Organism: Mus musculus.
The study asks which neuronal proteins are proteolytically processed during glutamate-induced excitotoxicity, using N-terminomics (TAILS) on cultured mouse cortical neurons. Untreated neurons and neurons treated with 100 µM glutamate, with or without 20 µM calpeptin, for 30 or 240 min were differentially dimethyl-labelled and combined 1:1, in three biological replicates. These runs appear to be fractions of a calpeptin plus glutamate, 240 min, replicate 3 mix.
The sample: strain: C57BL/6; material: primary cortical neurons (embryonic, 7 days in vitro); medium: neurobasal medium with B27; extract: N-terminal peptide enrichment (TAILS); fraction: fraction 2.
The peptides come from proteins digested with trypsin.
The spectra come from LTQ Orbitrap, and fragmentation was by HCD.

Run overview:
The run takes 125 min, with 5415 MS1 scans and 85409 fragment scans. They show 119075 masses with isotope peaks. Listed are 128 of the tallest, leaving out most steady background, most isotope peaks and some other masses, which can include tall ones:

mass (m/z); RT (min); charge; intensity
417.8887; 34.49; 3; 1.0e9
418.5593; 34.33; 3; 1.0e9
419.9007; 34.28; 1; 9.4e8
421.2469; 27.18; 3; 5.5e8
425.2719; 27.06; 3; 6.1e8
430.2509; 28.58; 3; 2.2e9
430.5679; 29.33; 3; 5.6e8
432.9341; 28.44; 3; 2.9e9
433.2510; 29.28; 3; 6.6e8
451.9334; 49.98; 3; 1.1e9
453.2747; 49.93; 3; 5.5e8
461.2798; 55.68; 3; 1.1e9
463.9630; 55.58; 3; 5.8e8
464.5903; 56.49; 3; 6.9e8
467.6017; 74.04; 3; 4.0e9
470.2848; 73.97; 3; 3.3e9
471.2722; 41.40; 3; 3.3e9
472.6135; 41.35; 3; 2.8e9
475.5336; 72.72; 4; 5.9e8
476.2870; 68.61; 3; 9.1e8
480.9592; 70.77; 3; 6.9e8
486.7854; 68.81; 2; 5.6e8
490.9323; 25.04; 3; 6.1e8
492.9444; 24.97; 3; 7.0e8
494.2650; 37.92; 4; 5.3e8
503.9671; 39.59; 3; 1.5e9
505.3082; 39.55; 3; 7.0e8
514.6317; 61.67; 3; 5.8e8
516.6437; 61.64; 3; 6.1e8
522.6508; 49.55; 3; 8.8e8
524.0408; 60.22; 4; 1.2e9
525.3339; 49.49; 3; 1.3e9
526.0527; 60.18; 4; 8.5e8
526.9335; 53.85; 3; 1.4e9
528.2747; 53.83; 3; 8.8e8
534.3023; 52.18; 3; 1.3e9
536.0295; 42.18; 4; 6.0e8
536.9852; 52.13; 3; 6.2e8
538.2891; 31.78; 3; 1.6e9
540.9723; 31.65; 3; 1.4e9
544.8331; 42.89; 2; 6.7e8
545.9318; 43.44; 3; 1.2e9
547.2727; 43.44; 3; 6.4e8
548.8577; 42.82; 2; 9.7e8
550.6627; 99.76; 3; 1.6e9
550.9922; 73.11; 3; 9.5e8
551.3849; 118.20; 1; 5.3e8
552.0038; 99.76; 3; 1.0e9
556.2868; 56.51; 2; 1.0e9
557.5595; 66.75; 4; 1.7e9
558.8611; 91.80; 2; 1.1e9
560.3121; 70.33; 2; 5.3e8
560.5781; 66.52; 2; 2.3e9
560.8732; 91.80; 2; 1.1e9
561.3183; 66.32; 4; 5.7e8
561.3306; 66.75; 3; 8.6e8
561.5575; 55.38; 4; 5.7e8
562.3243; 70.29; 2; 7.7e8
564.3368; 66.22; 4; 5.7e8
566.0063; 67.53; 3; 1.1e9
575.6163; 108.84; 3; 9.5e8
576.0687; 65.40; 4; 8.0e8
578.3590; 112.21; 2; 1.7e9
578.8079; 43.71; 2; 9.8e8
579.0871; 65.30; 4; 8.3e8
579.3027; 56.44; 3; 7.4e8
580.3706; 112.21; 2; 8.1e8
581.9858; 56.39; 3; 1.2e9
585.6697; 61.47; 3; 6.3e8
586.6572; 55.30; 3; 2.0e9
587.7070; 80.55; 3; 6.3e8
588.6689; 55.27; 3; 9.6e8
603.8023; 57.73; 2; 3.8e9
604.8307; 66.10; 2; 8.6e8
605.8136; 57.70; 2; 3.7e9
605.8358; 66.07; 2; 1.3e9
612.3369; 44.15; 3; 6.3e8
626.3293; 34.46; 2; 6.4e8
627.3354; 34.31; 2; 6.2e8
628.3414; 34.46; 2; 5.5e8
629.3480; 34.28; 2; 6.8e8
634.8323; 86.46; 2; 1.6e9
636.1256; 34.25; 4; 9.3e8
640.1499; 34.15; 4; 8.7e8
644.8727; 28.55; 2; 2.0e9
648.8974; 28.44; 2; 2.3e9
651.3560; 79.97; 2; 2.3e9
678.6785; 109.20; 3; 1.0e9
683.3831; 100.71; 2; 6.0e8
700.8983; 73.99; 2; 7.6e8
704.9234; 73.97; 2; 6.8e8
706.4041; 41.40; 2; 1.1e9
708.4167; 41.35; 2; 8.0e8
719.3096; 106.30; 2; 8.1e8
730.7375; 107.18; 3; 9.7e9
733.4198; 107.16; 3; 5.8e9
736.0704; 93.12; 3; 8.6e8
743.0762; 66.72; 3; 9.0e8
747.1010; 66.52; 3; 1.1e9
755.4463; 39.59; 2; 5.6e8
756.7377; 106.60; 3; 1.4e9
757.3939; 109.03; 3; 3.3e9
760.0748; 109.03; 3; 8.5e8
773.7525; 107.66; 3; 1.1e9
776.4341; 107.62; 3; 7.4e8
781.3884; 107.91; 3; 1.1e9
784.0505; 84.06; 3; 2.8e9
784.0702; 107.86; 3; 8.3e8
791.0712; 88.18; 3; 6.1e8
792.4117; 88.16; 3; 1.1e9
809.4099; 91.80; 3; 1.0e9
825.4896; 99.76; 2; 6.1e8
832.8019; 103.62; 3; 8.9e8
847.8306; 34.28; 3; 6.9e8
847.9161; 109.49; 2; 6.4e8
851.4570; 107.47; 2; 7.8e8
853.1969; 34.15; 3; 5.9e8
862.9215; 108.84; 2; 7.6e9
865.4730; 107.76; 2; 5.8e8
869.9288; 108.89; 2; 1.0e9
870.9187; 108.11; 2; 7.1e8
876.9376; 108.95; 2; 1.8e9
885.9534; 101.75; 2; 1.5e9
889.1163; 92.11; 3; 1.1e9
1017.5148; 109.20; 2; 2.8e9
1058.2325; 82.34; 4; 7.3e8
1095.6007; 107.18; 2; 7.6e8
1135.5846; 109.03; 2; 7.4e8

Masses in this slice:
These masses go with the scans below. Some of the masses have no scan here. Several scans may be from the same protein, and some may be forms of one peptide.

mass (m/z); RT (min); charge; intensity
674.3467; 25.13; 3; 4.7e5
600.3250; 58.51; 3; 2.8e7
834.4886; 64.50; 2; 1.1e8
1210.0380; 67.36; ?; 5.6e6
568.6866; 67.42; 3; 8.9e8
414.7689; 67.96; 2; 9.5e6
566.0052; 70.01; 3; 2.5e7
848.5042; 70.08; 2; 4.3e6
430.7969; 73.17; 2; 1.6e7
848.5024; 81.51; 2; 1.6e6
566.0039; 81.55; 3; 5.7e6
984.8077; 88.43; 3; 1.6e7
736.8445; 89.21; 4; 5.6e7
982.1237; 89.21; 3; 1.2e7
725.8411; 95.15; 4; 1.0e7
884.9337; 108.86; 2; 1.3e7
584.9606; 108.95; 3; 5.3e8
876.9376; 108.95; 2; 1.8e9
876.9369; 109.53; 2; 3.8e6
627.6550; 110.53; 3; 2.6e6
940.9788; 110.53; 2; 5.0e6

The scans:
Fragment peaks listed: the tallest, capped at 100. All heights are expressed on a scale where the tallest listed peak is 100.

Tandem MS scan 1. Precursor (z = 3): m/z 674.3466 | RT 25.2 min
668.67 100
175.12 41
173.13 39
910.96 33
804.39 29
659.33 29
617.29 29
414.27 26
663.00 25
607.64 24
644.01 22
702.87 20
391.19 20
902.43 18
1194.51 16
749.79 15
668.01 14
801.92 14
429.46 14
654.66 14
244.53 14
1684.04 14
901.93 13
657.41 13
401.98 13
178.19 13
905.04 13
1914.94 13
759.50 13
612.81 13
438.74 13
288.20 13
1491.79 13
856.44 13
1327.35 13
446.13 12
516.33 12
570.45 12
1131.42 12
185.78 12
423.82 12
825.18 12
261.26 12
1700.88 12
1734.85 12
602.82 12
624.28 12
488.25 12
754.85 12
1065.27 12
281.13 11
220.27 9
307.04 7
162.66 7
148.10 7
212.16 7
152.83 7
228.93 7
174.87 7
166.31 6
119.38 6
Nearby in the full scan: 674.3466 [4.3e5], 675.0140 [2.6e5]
Assignment: SLGK[Dimethyl]VGTRC[Carbamidomethyl]C[Carbamidomethyl]TK[Dimethyl]PESER
Match confidence: 40%
From: Albumin (ALB, P02769, Bos taurus), a common contaminant, if the peptide is right
Labelled peaks:
173.13	a2
175.12	y1
391.19	y3
414.27	b4
607.64	y15+++
617.29	y5
668.67	precursor-NH3+++
702.87	b12++
754.85	y12++
804.39	y13++
856.44	y7-H2O
902.43	y15-NH3++
910.96	y15++
1194.51	y9

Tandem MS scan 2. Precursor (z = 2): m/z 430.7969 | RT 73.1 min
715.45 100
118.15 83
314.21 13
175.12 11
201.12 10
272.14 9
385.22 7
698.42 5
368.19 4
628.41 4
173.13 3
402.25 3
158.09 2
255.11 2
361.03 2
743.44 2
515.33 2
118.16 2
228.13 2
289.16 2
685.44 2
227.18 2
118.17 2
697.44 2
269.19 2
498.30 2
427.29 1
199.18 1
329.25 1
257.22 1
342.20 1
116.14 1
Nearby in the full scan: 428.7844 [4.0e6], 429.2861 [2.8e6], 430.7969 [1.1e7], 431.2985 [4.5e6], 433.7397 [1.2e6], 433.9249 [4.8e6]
Assignment: [Dimethyl:2H(4)]-LSLILNR
Match confidence: 90%
From: Albumin (ALB, P02769, Bos taurus), a common contaminant
Labelled peaks:
118.15	a1
158.09	y1-NH3
173.13	SL-CO internal
175.12	y1
199.18	LI-CO internal
201.12	SL internal
227.18	LI internal
228.13	LN internal
272.14	y2-NH3
289.16	y2
314.21	SLI internal
385.22	y3-NH3
402.25	y3
427.29	SLIL internal
498.30	y4-NH3
515.33	y4
628.41	y5
697.44	y6-H2O
698.42	y6-NH3
715.45	y6

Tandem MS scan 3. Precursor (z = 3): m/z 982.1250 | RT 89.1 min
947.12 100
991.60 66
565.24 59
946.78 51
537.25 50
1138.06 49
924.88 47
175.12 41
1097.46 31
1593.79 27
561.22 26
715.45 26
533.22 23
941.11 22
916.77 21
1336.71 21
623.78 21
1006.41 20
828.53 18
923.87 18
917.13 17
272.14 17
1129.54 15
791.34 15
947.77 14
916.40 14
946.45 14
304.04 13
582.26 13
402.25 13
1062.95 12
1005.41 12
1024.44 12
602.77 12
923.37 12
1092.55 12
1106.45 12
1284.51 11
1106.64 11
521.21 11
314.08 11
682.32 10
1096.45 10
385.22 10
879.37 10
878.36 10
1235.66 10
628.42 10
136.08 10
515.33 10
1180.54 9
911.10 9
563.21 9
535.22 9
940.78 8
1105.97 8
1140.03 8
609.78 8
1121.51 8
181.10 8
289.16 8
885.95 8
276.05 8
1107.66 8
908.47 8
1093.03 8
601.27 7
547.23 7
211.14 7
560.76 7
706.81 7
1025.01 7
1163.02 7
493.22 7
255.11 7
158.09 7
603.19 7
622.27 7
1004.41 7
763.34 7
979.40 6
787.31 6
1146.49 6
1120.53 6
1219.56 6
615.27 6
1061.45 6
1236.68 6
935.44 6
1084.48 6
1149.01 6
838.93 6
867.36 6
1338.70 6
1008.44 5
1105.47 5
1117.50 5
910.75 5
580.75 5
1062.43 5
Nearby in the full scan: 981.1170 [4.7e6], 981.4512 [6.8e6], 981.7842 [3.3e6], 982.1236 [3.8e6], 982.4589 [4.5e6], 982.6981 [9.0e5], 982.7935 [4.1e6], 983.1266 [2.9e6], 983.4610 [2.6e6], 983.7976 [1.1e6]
Relative to scan 2, this peptide measures about 2083.77 Da heavier. The peaks in common include scan 2's y1, y2, y3, y4, y5 and y6.
Assignment: [Dimethyl]-C[Carbamidomethyl]C[Carbamidomethyl]TK[Dimethyl]PESERM[Oxidation]PC[Carbamidomethyl]TEDYLSLILNR
Match confidence: 90%
From: Albumin (ALB, P02769, Bos taurus), a common contaminant
Labelled peaks:
136.08	imm Y
158.09	y1-NH3
175.12	y1
272.14	y2-NH3
289.16	y2
385.22	y3-NH3
402.25	y3
515.33	y4
628.42	y5
715.45	y6
828.53	y7
991.60	y8
1235.66	y10
1336.71	y11
1593.79	y13

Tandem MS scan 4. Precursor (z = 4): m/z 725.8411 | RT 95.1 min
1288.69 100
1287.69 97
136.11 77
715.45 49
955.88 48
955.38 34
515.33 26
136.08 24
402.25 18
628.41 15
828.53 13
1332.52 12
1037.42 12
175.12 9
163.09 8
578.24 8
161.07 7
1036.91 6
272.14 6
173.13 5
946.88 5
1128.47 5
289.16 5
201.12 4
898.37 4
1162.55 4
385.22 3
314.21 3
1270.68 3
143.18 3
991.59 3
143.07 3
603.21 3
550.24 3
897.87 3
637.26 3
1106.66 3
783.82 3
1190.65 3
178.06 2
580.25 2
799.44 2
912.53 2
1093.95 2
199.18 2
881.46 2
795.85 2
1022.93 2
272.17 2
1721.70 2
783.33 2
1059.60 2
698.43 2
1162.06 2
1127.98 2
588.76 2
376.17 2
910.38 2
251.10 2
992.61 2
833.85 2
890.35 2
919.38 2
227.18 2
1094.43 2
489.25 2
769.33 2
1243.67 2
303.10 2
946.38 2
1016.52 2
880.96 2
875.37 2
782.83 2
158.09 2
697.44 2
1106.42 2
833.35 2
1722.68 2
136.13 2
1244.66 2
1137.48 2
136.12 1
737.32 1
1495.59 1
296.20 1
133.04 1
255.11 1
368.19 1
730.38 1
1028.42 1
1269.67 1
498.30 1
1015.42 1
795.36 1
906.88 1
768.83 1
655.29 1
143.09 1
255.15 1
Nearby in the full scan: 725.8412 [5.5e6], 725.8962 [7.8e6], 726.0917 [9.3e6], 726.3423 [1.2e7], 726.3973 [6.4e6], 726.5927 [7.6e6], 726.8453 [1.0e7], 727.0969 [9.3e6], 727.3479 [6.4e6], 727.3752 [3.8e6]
Compared with scan 3, this peptide measures about 44.02 Da lighter. The peaks in common include that scan's y1, y2, y3, y4, y5, y6, y7 and y8.
Assignment: C[Carbamidomethyl]C[Carbamidomethyl]TK[Dimethyl]PESERMPC[Carbamidomethyl]TEDYLSLILNR
Match confidence: 85%
From: Albumin (ALB, P02769, Bos taurus), a common contaminant
Labelled peaks:
133.04	a1
136.08	imm Y
158.09	y1-NH3
175.12	y1
272.14	y2-NH3
289.16	y2
296.20	LSL-H2O internal
314.21	LSL internal
385.22	y3-NH3
402.25	y3
498.30	y4-NH3
515.33	y4
578.24	b4
580.25	b9-NH3++
588.76	b9++
603.21	PC[Carbamidomethyl]TED internal
628.41	y5
637.26	b15+++
697.44	y6-H2O
715.45	y6
782.83	b12++
783.33	b12++ iso1
783.82	b12++ iso2
828.53	y7
833.35	b13++
833.85	b13++ iso1
897.87	b14++
898.37	b14++ iso1
946.38	b15-H2O++
946.88	b15-NH3++
955.38	b15++
955.88	b15++ iso1
991.59	y8
1036.91	b16++
1037.42	b16++ iso1
1127.98	b18-H2O++
1128.47	b18-H2O++ iso1
1162.06	y19++

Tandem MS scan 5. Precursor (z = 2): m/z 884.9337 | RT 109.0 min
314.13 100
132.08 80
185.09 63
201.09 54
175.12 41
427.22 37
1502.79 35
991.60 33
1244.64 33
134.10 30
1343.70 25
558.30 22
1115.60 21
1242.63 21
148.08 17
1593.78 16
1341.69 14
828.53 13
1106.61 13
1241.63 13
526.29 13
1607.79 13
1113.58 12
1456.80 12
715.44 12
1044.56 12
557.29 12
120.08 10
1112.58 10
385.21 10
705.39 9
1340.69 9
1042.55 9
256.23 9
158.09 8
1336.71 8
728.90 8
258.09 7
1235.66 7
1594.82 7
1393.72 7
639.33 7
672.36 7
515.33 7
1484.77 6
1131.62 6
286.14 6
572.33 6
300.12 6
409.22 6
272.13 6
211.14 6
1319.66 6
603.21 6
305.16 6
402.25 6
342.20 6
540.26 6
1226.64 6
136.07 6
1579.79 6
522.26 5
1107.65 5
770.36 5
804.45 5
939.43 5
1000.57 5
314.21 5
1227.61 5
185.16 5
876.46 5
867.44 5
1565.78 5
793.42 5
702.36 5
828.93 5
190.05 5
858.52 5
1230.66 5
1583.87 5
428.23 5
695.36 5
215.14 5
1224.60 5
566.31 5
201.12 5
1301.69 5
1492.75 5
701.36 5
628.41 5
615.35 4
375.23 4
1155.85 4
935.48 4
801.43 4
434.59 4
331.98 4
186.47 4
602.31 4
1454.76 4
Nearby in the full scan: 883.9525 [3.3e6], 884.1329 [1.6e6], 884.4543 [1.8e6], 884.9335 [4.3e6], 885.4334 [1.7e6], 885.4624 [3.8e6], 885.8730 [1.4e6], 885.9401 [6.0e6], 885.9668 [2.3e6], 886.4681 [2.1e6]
Compared with scan 3, this peptide measures about 1175.50 Da lighter. Shared peaks include that scan's y4, y5, y6, y7, y8, y10, y11 and y13.
Assignment: [Dimethyl]-M[Oxidation]PC[Carbamidomethyl]TEDYLSLILNR
Match confidence: 90%
From: Albumin (ALB, P02769, Bos taurus), a common contaminant
Labelled peaks:
136.07	imm Y
148.08	a1
158.09	y1-NH3
175.12	y1
272.13	y2-NH3
385.21	y3-NH3
402.25	y3
515.33	y4
628.41	y5
715.44	y6
828.53	y7
991.60	y8
1106.61	y9
1235.66	y10
1319.66	y11-NH3
1336.71	y11
1593.78	y13

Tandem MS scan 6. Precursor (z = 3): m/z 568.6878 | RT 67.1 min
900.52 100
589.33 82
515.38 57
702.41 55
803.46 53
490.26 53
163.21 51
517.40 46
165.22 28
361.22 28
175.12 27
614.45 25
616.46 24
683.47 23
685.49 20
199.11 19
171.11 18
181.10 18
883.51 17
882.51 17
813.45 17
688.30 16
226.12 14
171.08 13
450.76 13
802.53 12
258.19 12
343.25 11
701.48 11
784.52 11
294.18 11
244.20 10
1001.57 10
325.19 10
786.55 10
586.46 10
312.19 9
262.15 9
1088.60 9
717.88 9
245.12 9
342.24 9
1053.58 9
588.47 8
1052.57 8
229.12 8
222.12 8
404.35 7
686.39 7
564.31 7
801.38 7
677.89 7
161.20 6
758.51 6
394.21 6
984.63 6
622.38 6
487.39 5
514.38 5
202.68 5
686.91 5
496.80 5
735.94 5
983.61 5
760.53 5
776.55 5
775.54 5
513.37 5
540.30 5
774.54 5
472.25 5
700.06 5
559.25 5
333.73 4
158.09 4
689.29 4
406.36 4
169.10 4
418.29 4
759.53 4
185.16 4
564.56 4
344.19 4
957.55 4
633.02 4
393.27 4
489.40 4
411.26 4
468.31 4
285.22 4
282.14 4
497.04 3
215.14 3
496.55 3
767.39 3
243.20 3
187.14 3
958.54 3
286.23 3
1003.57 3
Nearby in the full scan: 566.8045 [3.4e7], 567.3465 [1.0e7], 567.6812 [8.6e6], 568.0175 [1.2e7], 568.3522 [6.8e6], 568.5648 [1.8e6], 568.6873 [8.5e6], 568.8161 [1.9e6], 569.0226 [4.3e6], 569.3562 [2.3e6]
Assignment: [Dimethyl:2H(4)]-K[Dimethyl:2H(4)]VPQVSTPTLVEVSR
Match confidence: 90%
From: Albumin (ALB, P02769, Bos taurus), a common contaminant
Labelled peaks:
158.09	y1-NH3
165.22	a1
171.11	TP-CO internal
175.12	y1
181.10	TP-H2O internal
187.14	TL-CO internal
199.11	TP internal
215.14	TL internal
226.12	PQ internal
229.12	VE internal
245.12	y2-NH3
262.15	y2
294.18	PTL-H2O internal
312.19	PTL internal
325.19	VPQ internal
343.25	b6-H2O++
344.19	y3-NH3
361.22	y3
411.26	PTLV internal
450.76	y8++
472.25	y4-H2O
489.40	a4
490.26	y4
517.40	b4
588.47	a5
589.33	y5
616.46	b5
685.49	b6-H2O
702.41	y6
803.46	y7
882.51	y8-H2O
883.51	y8-H2O iso1
900.52	y8
984.63	b9-H2O
1001.57	y9
1088.60	y10

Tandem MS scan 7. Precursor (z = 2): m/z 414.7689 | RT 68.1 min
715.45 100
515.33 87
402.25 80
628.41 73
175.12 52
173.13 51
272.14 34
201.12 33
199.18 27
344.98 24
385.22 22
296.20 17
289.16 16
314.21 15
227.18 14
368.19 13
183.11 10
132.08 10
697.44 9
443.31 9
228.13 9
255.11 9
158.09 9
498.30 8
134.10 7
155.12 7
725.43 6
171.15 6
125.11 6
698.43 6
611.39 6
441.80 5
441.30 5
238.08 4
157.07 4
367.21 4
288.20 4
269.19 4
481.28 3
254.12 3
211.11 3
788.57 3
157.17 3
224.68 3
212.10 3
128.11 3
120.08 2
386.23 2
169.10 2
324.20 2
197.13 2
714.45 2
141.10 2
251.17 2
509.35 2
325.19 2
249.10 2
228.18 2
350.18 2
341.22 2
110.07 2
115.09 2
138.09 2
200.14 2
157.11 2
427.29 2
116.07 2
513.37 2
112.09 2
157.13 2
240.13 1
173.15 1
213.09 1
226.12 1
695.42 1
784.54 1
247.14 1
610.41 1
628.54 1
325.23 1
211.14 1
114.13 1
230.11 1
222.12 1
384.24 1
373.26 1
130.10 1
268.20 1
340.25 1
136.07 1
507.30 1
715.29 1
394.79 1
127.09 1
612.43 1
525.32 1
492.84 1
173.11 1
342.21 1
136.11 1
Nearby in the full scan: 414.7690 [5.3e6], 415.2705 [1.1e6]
Against scan 2, this peptide measures about 32.06 Da lighter. The peaks in common include that scan's y1, y2, y3, y4, y5 and y6.
Assignment: LSLILNR
Match confidence: 95%
From: Albumin (ALB, P02769, Bos taurus), a common contaminant
Labelled peaks:
112.09	imm R-NH3
157.11	y1-H2O
158.09	y1-NH3
173.13	a2
175.12	y1
183.11	b2-H2O
199.18	LI-CO internal
200.14	LN-CO internal
201.12	b2
227.18	LI internal
228.13	LN internal
272.14	y2-NH3
289.16	y2
296.20	b3-H2O
314.21	b3
341.22	ILN internal
384.24	y3-H2O
385.22	y3-NH3
402.25	y3
427.29	b4
498.30	y4-NH3
515.33	y4
611.39	y5-NH3
628.41	y5
697.44	y6-H2O
698.43	y6-NH3
715.45	y6

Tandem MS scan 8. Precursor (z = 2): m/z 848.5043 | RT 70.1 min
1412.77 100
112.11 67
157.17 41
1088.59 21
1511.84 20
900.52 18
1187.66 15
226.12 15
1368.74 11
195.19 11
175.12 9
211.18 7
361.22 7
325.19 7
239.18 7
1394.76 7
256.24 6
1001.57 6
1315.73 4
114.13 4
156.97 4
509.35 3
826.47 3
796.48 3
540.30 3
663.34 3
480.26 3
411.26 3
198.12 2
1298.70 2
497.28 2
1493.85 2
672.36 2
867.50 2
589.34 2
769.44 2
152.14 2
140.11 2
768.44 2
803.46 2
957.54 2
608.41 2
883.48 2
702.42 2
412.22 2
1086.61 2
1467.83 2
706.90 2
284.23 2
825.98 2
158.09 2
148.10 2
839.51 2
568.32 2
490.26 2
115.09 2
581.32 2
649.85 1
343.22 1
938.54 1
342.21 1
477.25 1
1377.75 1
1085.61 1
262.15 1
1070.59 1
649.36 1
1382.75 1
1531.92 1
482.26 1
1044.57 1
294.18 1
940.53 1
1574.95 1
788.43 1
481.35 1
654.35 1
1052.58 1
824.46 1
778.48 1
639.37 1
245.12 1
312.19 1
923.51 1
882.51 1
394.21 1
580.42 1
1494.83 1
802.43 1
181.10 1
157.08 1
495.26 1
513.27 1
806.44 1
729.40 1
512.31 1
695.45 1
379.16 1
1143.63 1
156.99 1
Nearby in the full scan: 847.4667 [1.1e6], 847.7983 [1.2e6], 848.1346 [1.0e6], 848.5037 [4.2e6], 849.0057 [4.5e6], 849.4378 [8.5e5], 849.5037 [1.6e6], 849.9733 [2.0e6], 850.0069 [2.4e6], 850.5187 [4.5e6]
Relative to scan 6, this peptide measures about 8.05 Da lighter. Recurring here: that scan's y3, y4, y5, y6, y7, y8, y9 and y10. Shifted by that mass: scan 6's b4 to 509.35, b5 to 608.41.
Assignment: [Dimethyl]-K[Dimethyl]VPQVSTPTLVEVSR
Match confidence: 90%
From: Albumin (ALB, P02769, Bos taurus), a common contaminant
Labelled peaks:
157.17	a1
158.09	y1-NH3
175.12	y1
198.12	PQ-CO internal
226.12	PQ internal
245.12	y2-NH3
256.24	a2
262.15	y2
284.23	b2
294.18	PTL-H2O internal
312.19	PTL internal
325.19	VPQ internal
343.22	y3-H2O
361.22	y3
411.26	PTLV internal
412.22	PQVS internal
481.35	a4
490.26	y4
509.35	b4
513.27	PQVST internal
540.30	PTLVE internal
580.42	a5
589.34	y5
608.41	b5
639.37	PTLVEV internal
649.36	y12-H2O++
649.85	y12-NH3++
695.45	b6
702.42	y6
706.90	y13++
778.48	b7-H2O
796.48	b7
803.46	y7
882.51	y8-H2O
883.48	y8-NH3
900.52	y8
1001.57	y9
1070.59	y10-H2O
1088.59	y10
1187.66	y11
1298.70	y12-NH3
1315.73	y12
1394.76	y13-H2O
1412.77	y13
1493.85	y14-H2O
1494.83	y14-NH3
1511.84	y14

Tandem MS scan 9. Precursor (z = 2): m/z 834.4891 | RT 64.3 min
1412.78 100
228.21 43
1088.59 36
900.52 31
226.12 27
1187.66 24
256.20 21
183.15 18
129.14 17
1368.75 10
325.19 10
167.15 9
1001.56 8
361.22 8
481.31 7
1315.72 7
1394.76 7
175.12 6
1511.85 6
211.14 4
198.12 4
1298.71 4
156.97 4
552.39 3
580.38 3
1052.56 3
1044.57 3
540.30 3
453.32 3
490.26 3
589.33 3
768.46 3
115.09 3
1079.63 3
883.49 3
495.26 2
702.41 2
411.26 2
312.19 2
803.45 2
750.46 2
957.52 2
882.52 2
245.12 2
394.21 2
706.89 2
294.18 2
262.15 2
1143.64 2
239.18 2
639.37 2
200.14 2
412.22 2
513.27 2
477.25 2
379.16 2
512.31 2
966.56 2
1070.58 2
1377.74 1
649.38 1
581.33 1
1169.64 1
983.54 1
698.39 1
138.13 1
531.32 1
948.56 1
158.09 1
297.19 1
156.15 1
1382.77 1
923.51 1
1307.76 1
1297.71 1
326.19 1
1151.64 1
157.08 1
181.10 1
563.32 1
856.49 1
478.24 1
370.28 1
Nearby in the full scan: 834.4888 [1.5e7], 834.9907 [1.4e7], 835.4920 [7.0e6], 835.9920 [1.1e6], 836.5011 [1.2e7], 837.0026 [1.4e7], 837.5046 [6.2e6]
Compared with scan 8, the neutral mass is about 28.03 Da lighter. Recurring here: scan 8's y8, y9, y10, y11, y12, y13, y13++ and y14. Moved by the same mass: that scan's b2 to 256.20, b4 to 481.31, b5 to 580.38, b7 to 768.46.
Assignment: [Dimethyl]-KVPQVSTPTLVEVSR
Match confidence: 60%
Could also be: K[Dimethyl]VPQVSTPTLVEVSR [25%]
From: Albumin (ALB, P02769, Bos taurus), a common contaminant
Labelled peaks (best match):
129.14	a1
158.09	y1-NH3
175.12	y1
198.12	PQ-CO internal
226.12	PQ internal
228.21	a2
239.18	b2-NH3
245.12	y2-NH3
256.20	b2
262.15	y2
294.18	PTL-H2O internal
312.19	PTL internal
325.19	VPQ internal
361.22	y3
411.26	PTLV internal
412.22	PQVS internal
453.32	a4
481.31	b4
490.26	y4
513.27	PQVST internal
531.32	b10-H2O++
540.30	PTLVE internal
552.39	a5
580.38	b5
589.33	y5
639.37	PTLVEV internal
702.41	y6
706.89	y13++
768.46	b7
803.45	y7
883.49	y8-NH3
900.52	y8
948.56	b9-H2O
966.56	b9
983.54	y9-H2O
1001.56	y9
1070.58	y10-H2O
1088.59	y10
1169.64	y11-H2O
1187.66	y11
1297.71	y12-H2O
1298.71	y12-NH3
1307.76	b12
1315.72	y12
1394.76	y13-H2O
1412.78	y13
1511.85	y14

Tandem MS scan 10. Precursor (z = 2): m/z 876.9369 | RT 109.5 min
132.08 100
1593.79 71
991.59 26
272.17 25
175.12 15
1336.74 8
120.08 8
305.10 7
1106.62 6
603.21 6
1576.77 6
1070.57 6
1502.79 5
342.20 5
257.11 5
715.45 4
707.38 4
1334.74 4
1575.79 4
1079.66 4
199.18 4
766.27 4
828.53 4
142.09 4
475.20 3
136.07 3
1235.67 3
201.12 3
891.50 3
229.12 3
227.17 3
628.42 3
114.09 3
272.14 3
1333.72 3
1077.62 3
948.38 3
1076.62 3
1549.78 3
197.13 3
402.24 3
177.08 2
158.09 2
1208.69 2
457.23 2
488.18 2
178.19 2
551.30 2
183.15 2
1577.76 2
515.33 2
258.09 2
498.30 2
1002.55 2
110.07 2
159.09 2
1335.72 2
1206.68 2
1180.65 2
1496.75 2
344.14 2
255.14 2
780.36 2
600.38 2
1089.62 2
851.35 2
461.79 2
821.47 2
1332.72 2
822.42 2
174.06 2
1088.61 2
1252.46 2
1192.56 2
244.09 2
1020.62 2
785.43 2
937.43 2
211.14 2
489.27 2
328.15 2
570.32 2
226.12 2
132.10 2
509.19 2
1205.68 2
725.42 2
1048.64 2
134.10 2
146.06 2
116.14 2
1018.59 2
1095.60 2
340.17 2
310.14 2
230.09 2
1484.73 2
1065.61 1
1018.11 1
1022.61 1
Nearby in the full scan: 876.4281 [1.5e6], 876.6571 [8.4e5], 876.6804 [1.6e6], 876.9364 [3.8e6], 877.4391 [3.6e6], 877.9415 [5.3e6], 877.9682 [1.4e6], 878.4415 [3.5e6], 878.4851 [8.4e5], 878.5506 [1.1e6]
Compared with scan 5, the neutral mass is about 15.99 Da lighter. The peaks in common include scan 5's y4, y5, y6, y7, y8, y9, y10 and y13.
Assignment: [Dimethyl]-MPC[Carbamidomethyl]TEDYLSLILNR
Match confidence: 90%
From: Albumin (ALB, P02769, Bos taurus), a common contaminant
Labelled peaks:
132.08	a1
136.07	imm Y
158.09	y1-NH3
175.12	y1
199.18	LI-CO internal
201.12	LS internal
227.17	LI internal
272.14	y2-NH3
402.24	y3
488.18	PC[Carbamidomethyl]TE internal
498.30	y4-NH3
509.19	TEDY internal
515.33	y4
603.21	PC[Carbamidomethyl]TED internal
628.42	y5
715.45	y6
766.27	PC[Carbamidomethyl]TEDY internal
828.53	y7
991.59	y8
1088.61	y9-H2O
1089.62	y9-H2O iso1
1106.62	y9
1235.67	y10
1496.75	y12
1575.79	y13-H2O
1576.77	y13-NH3
1593.79	y13

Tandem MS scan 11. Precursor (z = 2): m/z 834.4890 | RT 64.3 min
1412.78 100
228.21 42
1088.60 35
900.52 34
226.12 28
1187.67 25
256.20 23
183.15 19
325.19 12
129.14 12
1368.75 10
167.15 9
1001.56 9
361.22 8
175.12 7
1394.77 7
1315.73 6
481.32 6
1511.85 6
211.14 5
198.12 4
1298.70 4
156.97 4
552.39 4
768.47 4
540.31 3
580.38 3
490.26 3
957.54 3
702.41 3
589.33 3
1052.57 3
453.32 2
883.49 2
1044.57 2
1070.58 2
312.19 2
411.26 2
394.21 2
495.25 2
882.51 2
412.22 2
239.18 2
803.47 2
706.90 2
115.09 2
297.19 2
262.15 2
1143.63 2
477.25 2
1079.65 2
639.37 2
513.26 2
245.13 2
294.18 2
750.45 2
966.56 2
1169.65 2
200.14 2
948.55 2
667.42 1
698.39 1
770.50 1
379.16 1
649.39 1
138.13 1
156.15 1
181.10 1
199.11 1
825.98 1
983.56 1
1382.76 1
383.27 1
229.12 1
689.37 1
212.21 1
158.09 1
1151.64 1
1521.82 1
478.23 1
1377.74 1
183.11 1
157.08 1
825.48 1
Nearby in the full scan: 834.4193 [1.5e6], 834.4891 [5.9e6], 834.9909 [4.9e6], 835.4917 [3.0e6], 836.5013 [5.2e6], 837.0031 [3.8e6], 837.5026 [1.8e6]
Against scan 8, this peptide measures about 28.03 Da lighter. The peaks in common include scan 8's y8, y9, y10, y11, y12, y13, y13++ and y14. Shifted by that mass: scan 8's b2 to 256.20, b4 to 481.32, b5 to 580.38, b6 to 667.42, b7 to 768.47.
Assignment: [Dimethyl]-KVPQVSTPTLVEVSR
Match confidence: 60%
Could also be: K[Dimethyl]VPQVSTPTLVEVSR [30%]
From: Albumin (ALB, P02769, Bos taurus), a common contaminant
Labelled peaks (best match):
129.14	a1
158.09	y1-NH3
175.12	y1
181.10	TP-H2O internal
198.12	PQ-CO internal
199.11	TP internal
226.12	PQ internal
228.21	a2
229.12	VE internal
239.18	b2-NH3
245.13	y2-NH3
256.20	b2
262.15	y2
294.18	PTL-H2O internal
312.19	PTL internal
325.19	VPQ internal
361.22	y3
411.26	PTLV internal
412.22	PQVS internal
453.32	a4
481.32	b4
490.26	y4
513.26	PQVST internal
540.31	PTLVE internal
552.39	a5
580.38	b5
589.33	y5
639.37	PTLVEV internal
667.42	b6
702.41	y6
706.90	y13++
750.45	b7-H2O
768.47	b7
803.47	y7
825.48	precursor-H2O++
825.98	precursor-NH3++
882.51	y8-H2O
883.49	y8-NH3
900.52	y8
948.55	b9-H2O
966.56	b9
983.56	y9-H2O
1001.56	y9
1079.65	b10
1088.60	y10
1169.65	y11-H2O
1187.67	y11
1298.70	y12-NH3
1315.73	y12
1394.77	y13-H2O
1412.78	y13
1511.85	y14

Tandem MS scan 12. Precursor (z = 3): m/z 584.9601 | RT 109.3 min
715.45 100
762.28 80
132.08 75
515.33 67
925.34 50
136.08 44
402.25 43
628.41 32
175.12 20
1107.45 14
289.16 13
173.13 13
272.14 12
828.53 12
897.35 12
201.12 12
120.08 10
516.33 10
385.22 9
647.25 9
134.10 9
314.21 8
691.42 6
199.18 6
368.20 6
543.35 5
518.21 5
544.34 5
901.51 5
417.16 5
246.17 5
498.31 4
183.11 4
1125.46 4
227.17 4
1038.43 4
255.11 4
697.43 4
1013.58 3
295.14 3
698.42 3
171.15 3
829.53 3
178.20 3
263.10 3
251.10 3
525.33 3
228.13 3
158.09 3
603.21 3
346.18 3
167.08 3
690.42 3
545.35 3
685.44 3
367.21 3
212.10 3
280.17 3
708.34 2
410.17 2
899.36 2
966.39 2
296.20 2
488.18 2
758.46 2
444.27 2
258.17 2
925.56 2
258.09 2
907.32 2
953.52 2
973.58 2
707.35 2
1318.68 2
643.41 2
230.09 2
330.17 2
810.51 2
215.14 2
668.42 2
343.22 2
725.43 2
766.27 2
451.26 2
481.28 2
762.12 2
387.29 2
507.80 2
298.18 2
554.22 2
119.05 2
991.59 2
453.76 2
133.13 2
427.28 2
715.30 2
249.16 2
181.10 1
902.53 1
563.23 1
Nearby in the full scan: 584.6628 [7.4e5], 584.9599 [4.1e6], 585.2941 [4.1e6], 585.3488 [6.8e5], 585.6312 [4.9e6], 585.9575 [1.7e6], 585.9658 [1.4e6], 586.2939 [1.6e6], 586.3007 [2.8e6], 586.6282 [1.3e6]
The same neutral mass as scan 10, at another charge and at about the same time. The peaks in common include scan 10's y1, y3, y4, y5, y6, y7 and y8.
Assignment: [Dimethyl]-MPC[Carbamidomethyl]TEDYLSLILNR
Match confidence: 90%
From: Albumin (ALB, P02769, Bos taurus), a common contaminant
Labelled peaks:
132.08	a1
136.08	imm Y
158.09	y1-NH3
173.13	LS-CO internal
175.12	y1
183.11	LS-H2O internal
199.18	LI-CO internal
201.12	LS internal
227.17	LI internal
228.13	LN internal
230.09	PC[Carbamidomethyl]-CO internal
258.09	PC[Carbamidomethyl] internal
258.17	y4++
272.14	y2-NH3
289.16	y2
296.20	LSL-H2O internal
314.21	LSL internal
385.22	y3-NH3
402.25	y3
417.16	b3
488.18	PC[Carbamidomethyl]TE internal
498.31	y4-NH3
515.33	y4
518.21	b4
603.21	PC[Carbamidomethyl]TED internal
628.41	y5
647.25	b5
697.43	y6-H2O
698.42	y6-NH3
715.45	y6
762.28	b6
766.27	PC[Carbamidomethyl]TEDY internal
828.53	y7
897.35	a7
925.34	b7
973.58	y8-H2O
991.59	y8
1038.43	b8
1107.45	b9-H2O
1125.46	b9

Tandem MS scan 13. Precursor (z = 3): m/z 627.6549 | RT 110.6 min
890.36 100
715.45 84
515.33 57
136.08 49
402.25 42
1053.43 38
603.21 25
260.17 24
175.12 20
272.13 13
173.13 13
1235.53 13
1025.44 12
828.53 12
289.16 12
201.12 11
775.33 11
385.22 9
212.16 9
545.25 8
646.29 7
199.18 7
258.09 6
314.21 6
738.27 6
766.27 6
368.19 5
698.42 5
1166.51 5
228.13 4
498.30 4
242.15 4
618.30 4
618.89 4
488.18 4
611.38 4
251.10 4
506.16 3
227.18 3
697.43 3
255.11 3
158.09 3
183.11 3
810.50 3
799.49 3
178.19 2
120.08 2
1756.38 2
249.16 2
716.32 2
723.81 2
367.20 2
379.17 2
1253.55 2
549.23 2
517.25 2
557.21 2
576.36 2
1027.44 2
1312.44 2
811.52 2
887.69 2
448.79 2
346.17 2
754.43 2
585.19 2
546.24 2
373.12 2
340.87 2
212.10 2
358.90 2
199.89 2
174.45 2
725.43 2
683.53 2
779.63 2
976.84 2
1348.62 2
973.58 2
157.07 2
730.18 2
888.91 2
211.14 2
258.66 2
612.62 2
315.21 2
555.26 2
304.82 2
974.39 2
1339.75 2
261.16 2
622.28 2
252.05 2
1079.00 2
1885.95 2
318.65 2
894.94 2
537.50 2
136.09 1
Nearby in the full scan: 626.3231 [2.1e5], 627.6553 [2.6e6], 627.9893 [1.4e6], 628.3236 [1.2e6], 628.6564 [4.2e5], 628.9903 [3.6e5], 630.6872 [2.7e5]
Against scan 7, the neutral mass is about 1052.42 Da heavier. Shared peaks include that scan's y1, y2, y3, y4 and y6. Moved by the same mass: scan 7's b2 to 1253.55 (b10 here).
Assignment: RMPC[Carbamidomethyl]TEDYLSLILNR
Match confidence: 90%
From: Albumin (ALB, P02769, Bos taurus), a common contaminant
Labelled peaks:
136.08	imm Y
158.09	y1-NH3
173.13	LS-CO internal
175.12	y1
183.11	LS-H2O internal
199.18	LI-CO internal
201.12	LS internal
227.18	LI internal
228.13	LN internal
258.09	PC[Carbamidomethyl] internal
272.13	y2-NH3
289.16	y2
314.21	LSL internal
379.17	b6-H2O++
385.22	y3-NH3
402.25	y3
488.18	PC[Carbamidomethyl]TE internal
498.30	y4-NH3
506.16	C[Carbamidomethyl]TED internal
515.33	y4
603.21	PC[Carbamidomethyl]TED internal
611.38	y5-NH3
697.43	y6-H2O
698.42	y6-NH3
715.45	y6
766.27	PC[Carbamidomethyl]TEDY internal
775.33	b6
810.50	y7-H2O
828.53	y7
890.36	b7
973.58	y8-H2O
1053.43	b8
1166.51	b9
1235.53	b10-H2O
1253.55	b10
1348.62	b11-H2O

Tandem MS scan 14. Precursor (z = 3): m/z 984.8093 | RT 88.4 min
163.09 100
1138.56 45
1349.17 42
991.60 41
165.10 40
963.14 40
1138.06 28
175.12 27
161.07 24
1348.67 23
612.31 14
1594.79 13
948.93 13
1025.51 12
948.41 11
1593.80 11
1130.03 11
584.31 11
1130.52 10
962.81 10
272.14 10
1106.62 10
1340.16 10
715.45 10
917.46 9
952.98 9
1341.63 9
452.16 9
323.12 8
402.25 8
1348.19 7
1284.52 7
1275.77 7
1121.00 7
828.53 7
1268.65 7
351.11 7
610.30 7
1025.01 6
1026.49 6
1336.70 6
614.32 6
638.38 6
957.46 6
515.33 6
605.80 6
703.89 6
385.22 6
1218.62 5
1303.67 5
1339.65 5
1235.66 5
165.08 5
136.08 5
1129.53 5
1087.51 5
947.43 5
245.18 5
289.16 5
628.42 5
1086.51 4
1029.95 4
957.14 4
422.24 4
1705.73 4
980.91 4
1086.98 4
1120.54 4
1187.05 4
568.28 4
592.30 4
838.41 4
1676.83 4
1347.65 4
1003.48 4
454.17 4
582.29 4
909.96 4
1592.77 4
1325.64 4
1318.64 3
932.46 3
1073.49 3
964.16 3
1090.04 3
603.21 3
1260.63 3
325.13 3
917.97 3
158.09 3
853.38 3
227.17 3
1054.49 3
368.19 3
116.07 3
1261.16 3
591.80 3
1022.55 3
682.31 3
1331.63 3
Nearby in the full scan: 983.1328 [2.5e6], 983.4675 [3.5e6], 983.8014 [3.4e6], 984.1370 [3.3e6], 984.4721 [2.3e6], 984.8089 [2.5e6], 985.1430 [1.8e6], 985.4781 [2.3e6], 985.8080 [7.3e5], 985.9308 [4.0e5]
Relative to scan 3, the neutral mass is about 8.05 Da heavier. Recurring here: scan 3's y4, y5, y6, y7, y8, y10, y11 and y13.
Assignment: [Dimethyl:2H(4)]-C[Carbamidomethyl]C[Carbamidomethyl]TK[Dimethyl:2H(4)]PESERM[Oxidation]PC[Carbamidomethyl]TEDYLSLILNR
Match confidence: 90%
From: Albumin (ALB, P02769, Bos taurus), a common contaminant
Labelled peaks:
136.08	imm Y
158.09	y1-NH3
165.10	a1
175.12	y1
272.14	y2-NH3
289.16	y2
325.13	a2
385.22	y3-NH3
402.25	y3
422.24	C[Carbamidomethyl]TK[Dimethyl:2H(4)] internal
454.17	b3
515.33	y4
603.21	PC[Carbamidomethyl]TED internal
614.32	b4
628.42	y5
715.45	y6
828.53	y7
991.60	y8
1106.62	y9
1218.62	y10-NH3
1235.66	y10
1336.70	y11
1341.63	b10-H2O
1593.80	y13
1594.79	y13 iso1
1676.83	y14-CH4SO

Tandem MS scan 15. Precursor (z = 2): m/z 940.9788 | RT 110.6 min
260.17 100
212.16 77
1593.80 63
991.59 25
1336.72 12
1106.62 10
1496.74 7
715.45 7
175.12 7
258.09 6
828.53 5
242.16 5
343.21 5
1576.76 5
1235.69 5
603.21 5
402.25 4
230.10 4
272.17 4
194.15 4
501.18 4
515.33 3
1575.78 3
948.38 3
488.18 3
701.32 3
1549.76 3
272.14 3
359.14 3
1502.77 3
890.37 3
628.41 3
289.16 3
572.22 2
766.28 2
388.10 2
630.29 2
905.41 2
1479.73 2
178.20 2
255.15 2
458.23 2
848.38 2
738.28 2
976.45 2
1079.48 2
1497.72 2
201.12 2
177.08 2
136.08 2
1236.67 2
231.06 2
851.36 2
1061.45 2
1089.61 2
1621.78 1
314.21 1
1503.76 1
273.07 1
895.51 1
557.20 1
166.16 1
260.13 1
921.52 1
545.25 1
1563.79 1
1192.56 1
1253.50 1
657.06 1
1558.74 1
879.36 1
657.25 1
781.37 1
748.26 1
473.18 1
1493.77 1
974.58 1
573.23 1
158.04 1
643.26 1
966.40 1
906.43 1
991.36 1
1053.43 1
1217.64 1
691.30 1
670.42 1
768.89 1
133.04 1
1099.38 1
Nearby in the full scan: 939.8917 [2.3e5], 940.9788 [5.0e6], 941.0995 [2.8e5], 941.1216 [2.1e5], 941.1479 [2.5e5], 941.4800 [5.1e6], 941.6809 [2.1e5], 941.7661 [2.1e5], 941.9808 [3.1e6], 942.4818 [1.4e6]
Same neutral mass as scan 13, at another charge and at about the same time. Shared peaks include scan 13's b8, y1, y2, y3, y4, y6 and y7.
Assignment: RMPC[Carbamidomethyl]TEDYLSLILNR
Match confidence: 85%
From: Albumin (ALB, P02769, Bos taurus), a common contaminant
Labelled peaks:
133.04	imm C(cam)
136.08	imm Y
175.12	y1
272.14	y2-NH3
289.16	y2
314.21	LSL internal
359.14	PC[Carbamidomethyl]T internal
402.25	y3
488.18	PC[Carbamidomethyl]TE internal
515.33	y4
603.21	PC[Carbamidomethyl]TED internal
628.41	y5
715.45	y6
766.28	PC[Carbamidomethyl]TEDY internal
828.53	y7
974.58	y8-NH3
991.59	y8
1053.43	b8
1089.61	y9-NH3
1106.62	y9
1217.64	y10-H2O
1336.72	y11
1479.73	y12-NH3
1496.74	y12
1575.78	b13-NH3
1576.76	y13-NH3
1593.80	y13

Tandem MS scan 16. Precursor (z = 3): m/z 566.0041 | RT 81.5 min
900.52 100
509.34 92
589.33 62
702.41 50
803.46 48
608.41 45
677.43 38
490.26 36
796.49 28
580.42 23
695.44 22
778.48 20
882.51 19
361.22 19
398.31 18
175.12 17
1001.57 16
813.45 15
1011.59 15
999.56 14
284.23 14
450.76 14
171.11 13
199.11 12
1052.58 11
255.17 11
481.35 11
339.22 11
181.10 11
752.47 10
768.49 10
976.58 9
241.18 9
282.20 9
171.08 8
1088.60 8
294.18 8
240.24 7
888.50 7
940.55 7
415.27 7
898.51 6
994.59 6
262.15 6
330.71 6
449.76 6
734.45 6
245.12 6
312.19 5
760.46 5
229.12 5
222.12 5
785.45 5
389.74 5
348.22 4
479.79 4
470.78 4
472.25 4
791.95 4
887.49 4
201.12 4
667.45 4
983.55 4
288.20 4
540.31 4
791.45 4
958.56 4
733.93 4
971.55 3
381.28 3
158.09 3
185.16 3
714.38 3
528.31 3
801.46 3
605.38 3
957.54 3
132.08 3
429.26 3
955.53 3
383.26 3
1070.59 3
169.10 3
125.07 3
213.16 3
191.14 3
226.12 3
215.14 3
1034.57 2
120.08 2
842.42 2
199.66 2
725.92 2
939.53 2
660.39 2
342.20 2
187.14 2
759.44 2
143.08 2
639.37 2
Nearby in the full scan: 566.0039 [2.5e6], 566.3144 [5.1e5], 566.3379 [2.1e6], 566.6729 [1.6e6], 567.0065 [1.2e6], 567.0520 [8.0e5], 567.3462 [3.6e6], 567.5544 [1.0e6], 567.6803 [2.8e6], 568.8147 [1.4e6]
The same neutral mass as scan 8, in a different charge state, but 11 min later. Shared peaks include that scan's y3, y4, y5, y6, y7, y8, y9 and y10.
Assignment: [Dimethyl]-K[Dimethyl]VPQVSTPTLVEVSR
Match confidence: 90%
From: Albumin (ALB, P02769, Bos taurus), a common contaminant
Labelled peaks:
158.09	y1-NH3
171.11	TP-CO internal
175.12	y1
181.10	TP-H2O internal
185.16	b1
187.14	TL-CO internal
191.14	b3++
199.11	TP internal
201.12	VE-CO internal
213.16	LV internal
215.14	TL internal
226.12	PQ internal
229.12	VE internal
245.12	y2-NH3
255.17	b4++
262.15	y2
284.23	b2
294.18	PTL-H2O internal
312.19	PTL internal
339.22	b6-H2O++
342.20	LVE internal
348.22	b6++
361.22	y3
381.28	b3
389.74	b7-H2O++
450.76	y8++
472.25	y4-H2O
481.35	a4
490.26	y4
509.34	b4
540.31	PTLVE internal
580.42	a5
589.33	y5
608.41	b5
639.37	PTLVEV internal
667.45	a6
677.43	b6-H2O
695.44	b6
702.41	y6
768.49	a7
778.48	b7-H2O
785.45	y7-H2O
796.49	b7
803.46	y7
882.51	y8-H2O
900.52	y8
976.58	b9-H2O
983.55	y9-H2O
994.59	b9
1001.57	y9
1070.59	y10-H2O
1088.60	y10

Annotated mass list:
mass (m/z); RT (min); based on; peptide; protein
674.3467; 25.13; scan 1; SLGK[Dimethyl]VGTRC[Carbamidomethyl]C[Carbamidomethyl]TK[Dimethyl]PESER (only a guess); ALB of Bos taurus, a contaminant, if the peptide is right
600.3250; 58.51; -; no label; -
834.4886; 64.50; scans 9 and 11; [Dimethyl]-KVPQVSTPTLVEVSR (site uncertain); ALB of Bos taurus, a contaminant
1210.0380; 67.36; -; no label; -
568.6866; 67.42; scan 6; [Dimethyl:2H(4)]-K[Dimethyl:2H(4)]VPQVSTPTLVEVSR; ALB of Bos taurus, a contaminant
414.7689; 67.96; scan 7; LSLILNR; ALB of Bos taurus, a contaminant
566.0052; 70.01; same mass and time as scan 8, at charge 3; [Dimethyl]-K[Dimethyl]VPQVSTPTLVEVSR; ALB of Bos taurus, a contaminant
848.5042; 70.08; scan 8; [Dimethyl]-K[Dimethyl]VPQVSTPTLVEVSR; ALB of Bos taurus, a contaminant
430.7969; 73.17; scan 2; [Dimethyl:2H(4)]-LSLILNR; ALB of Bos taurus, a contaminant
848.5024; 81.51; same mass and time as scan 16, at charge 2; [Dimethyl]-K[Dimethyl]VPQVSTPTLVEVSR; ALB of Bos taurus, a contaminant
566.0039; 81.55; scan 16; [Dimethyl]-K[Dimethyl]VPQVSTPTLVEVSR; ALB of Bos taurus, a contaminant
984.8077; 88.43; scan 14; [Dimethyl:2H(4)]-C[Carbamidomethyl]C[Carbamidomethyl]TK[Dimethyl:2H(4)]PESERM[Oxidation]PC[Carbamidomethyl]TEDYLSLILNR; ALB of Bos taurus, a contaminant
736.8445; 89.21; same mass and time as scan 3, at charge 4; [Dimethyl]-C[Carbamidomethyl]C[Carbamidomethyl]TK[Dimethyl]PESERM[Oxidation]PC[Carbamidomethyl]TEDYLSLILNR; ALB of Bos taurus, a contaminant
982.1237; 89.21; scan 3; [Dimethyl]-C[Carbamidomethyl]C[Carbamidomethyl]TK[Dimethyl]PESERM[Oxidation]PC[Carbamidomethyl]TEDYLSLILNR; ALB of Bos taurus, a contaminant
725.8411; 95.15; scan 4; C[Carbamidomethyl]C[Carbamidomethyl]TK[Dimethyl]PESERMPC[Carbamidomethyl]TEDYLSLILNR; ALB of Bos taurus, a contaminant
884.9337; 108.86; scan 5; [Dimethyl]-M[Oxidation]PC[Carbamidomethyl]TEDYLSLILNR; ALB of Bos taurus, a contaminant
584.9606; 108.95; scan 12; [Dimethyl]-MPC[Carbamidomethyl]TEDYLSLILNR; ALB of Bos taurus, a contaminant
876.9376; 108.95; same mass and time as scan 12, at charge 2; [Dimethyl]-MPC[Carbamidomethyl]TEDYLSLILNR; ALB of Bos taurus, a contaminant
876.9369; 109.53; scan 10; [Dimethyl]-MPC[Carbamidomethyl]TEDYLSLILNR; ALB of Bos taurus, a contaminant
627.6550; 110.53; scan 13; RMPC[Carbamidomethyl]TEDYLSLILNR; ALB of Bos taurus, a contaminant
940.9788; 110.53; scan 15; RMPC[Carbamidomethyl]TEDYLSLILNR; ALB of Bos taurus, a contaminant

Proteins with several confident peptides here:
- Scans 2, 3, 4, 5, 6, 7, 8, 9, 10, 11, 12, 13, 14, 15 and 16: 5 peptides of Albumin (ALB, P02769, Bos taurus), a common contaminant. These scans cover residues 437-451 and 460-482 of its 607 residues. Scan 1 may belong here too.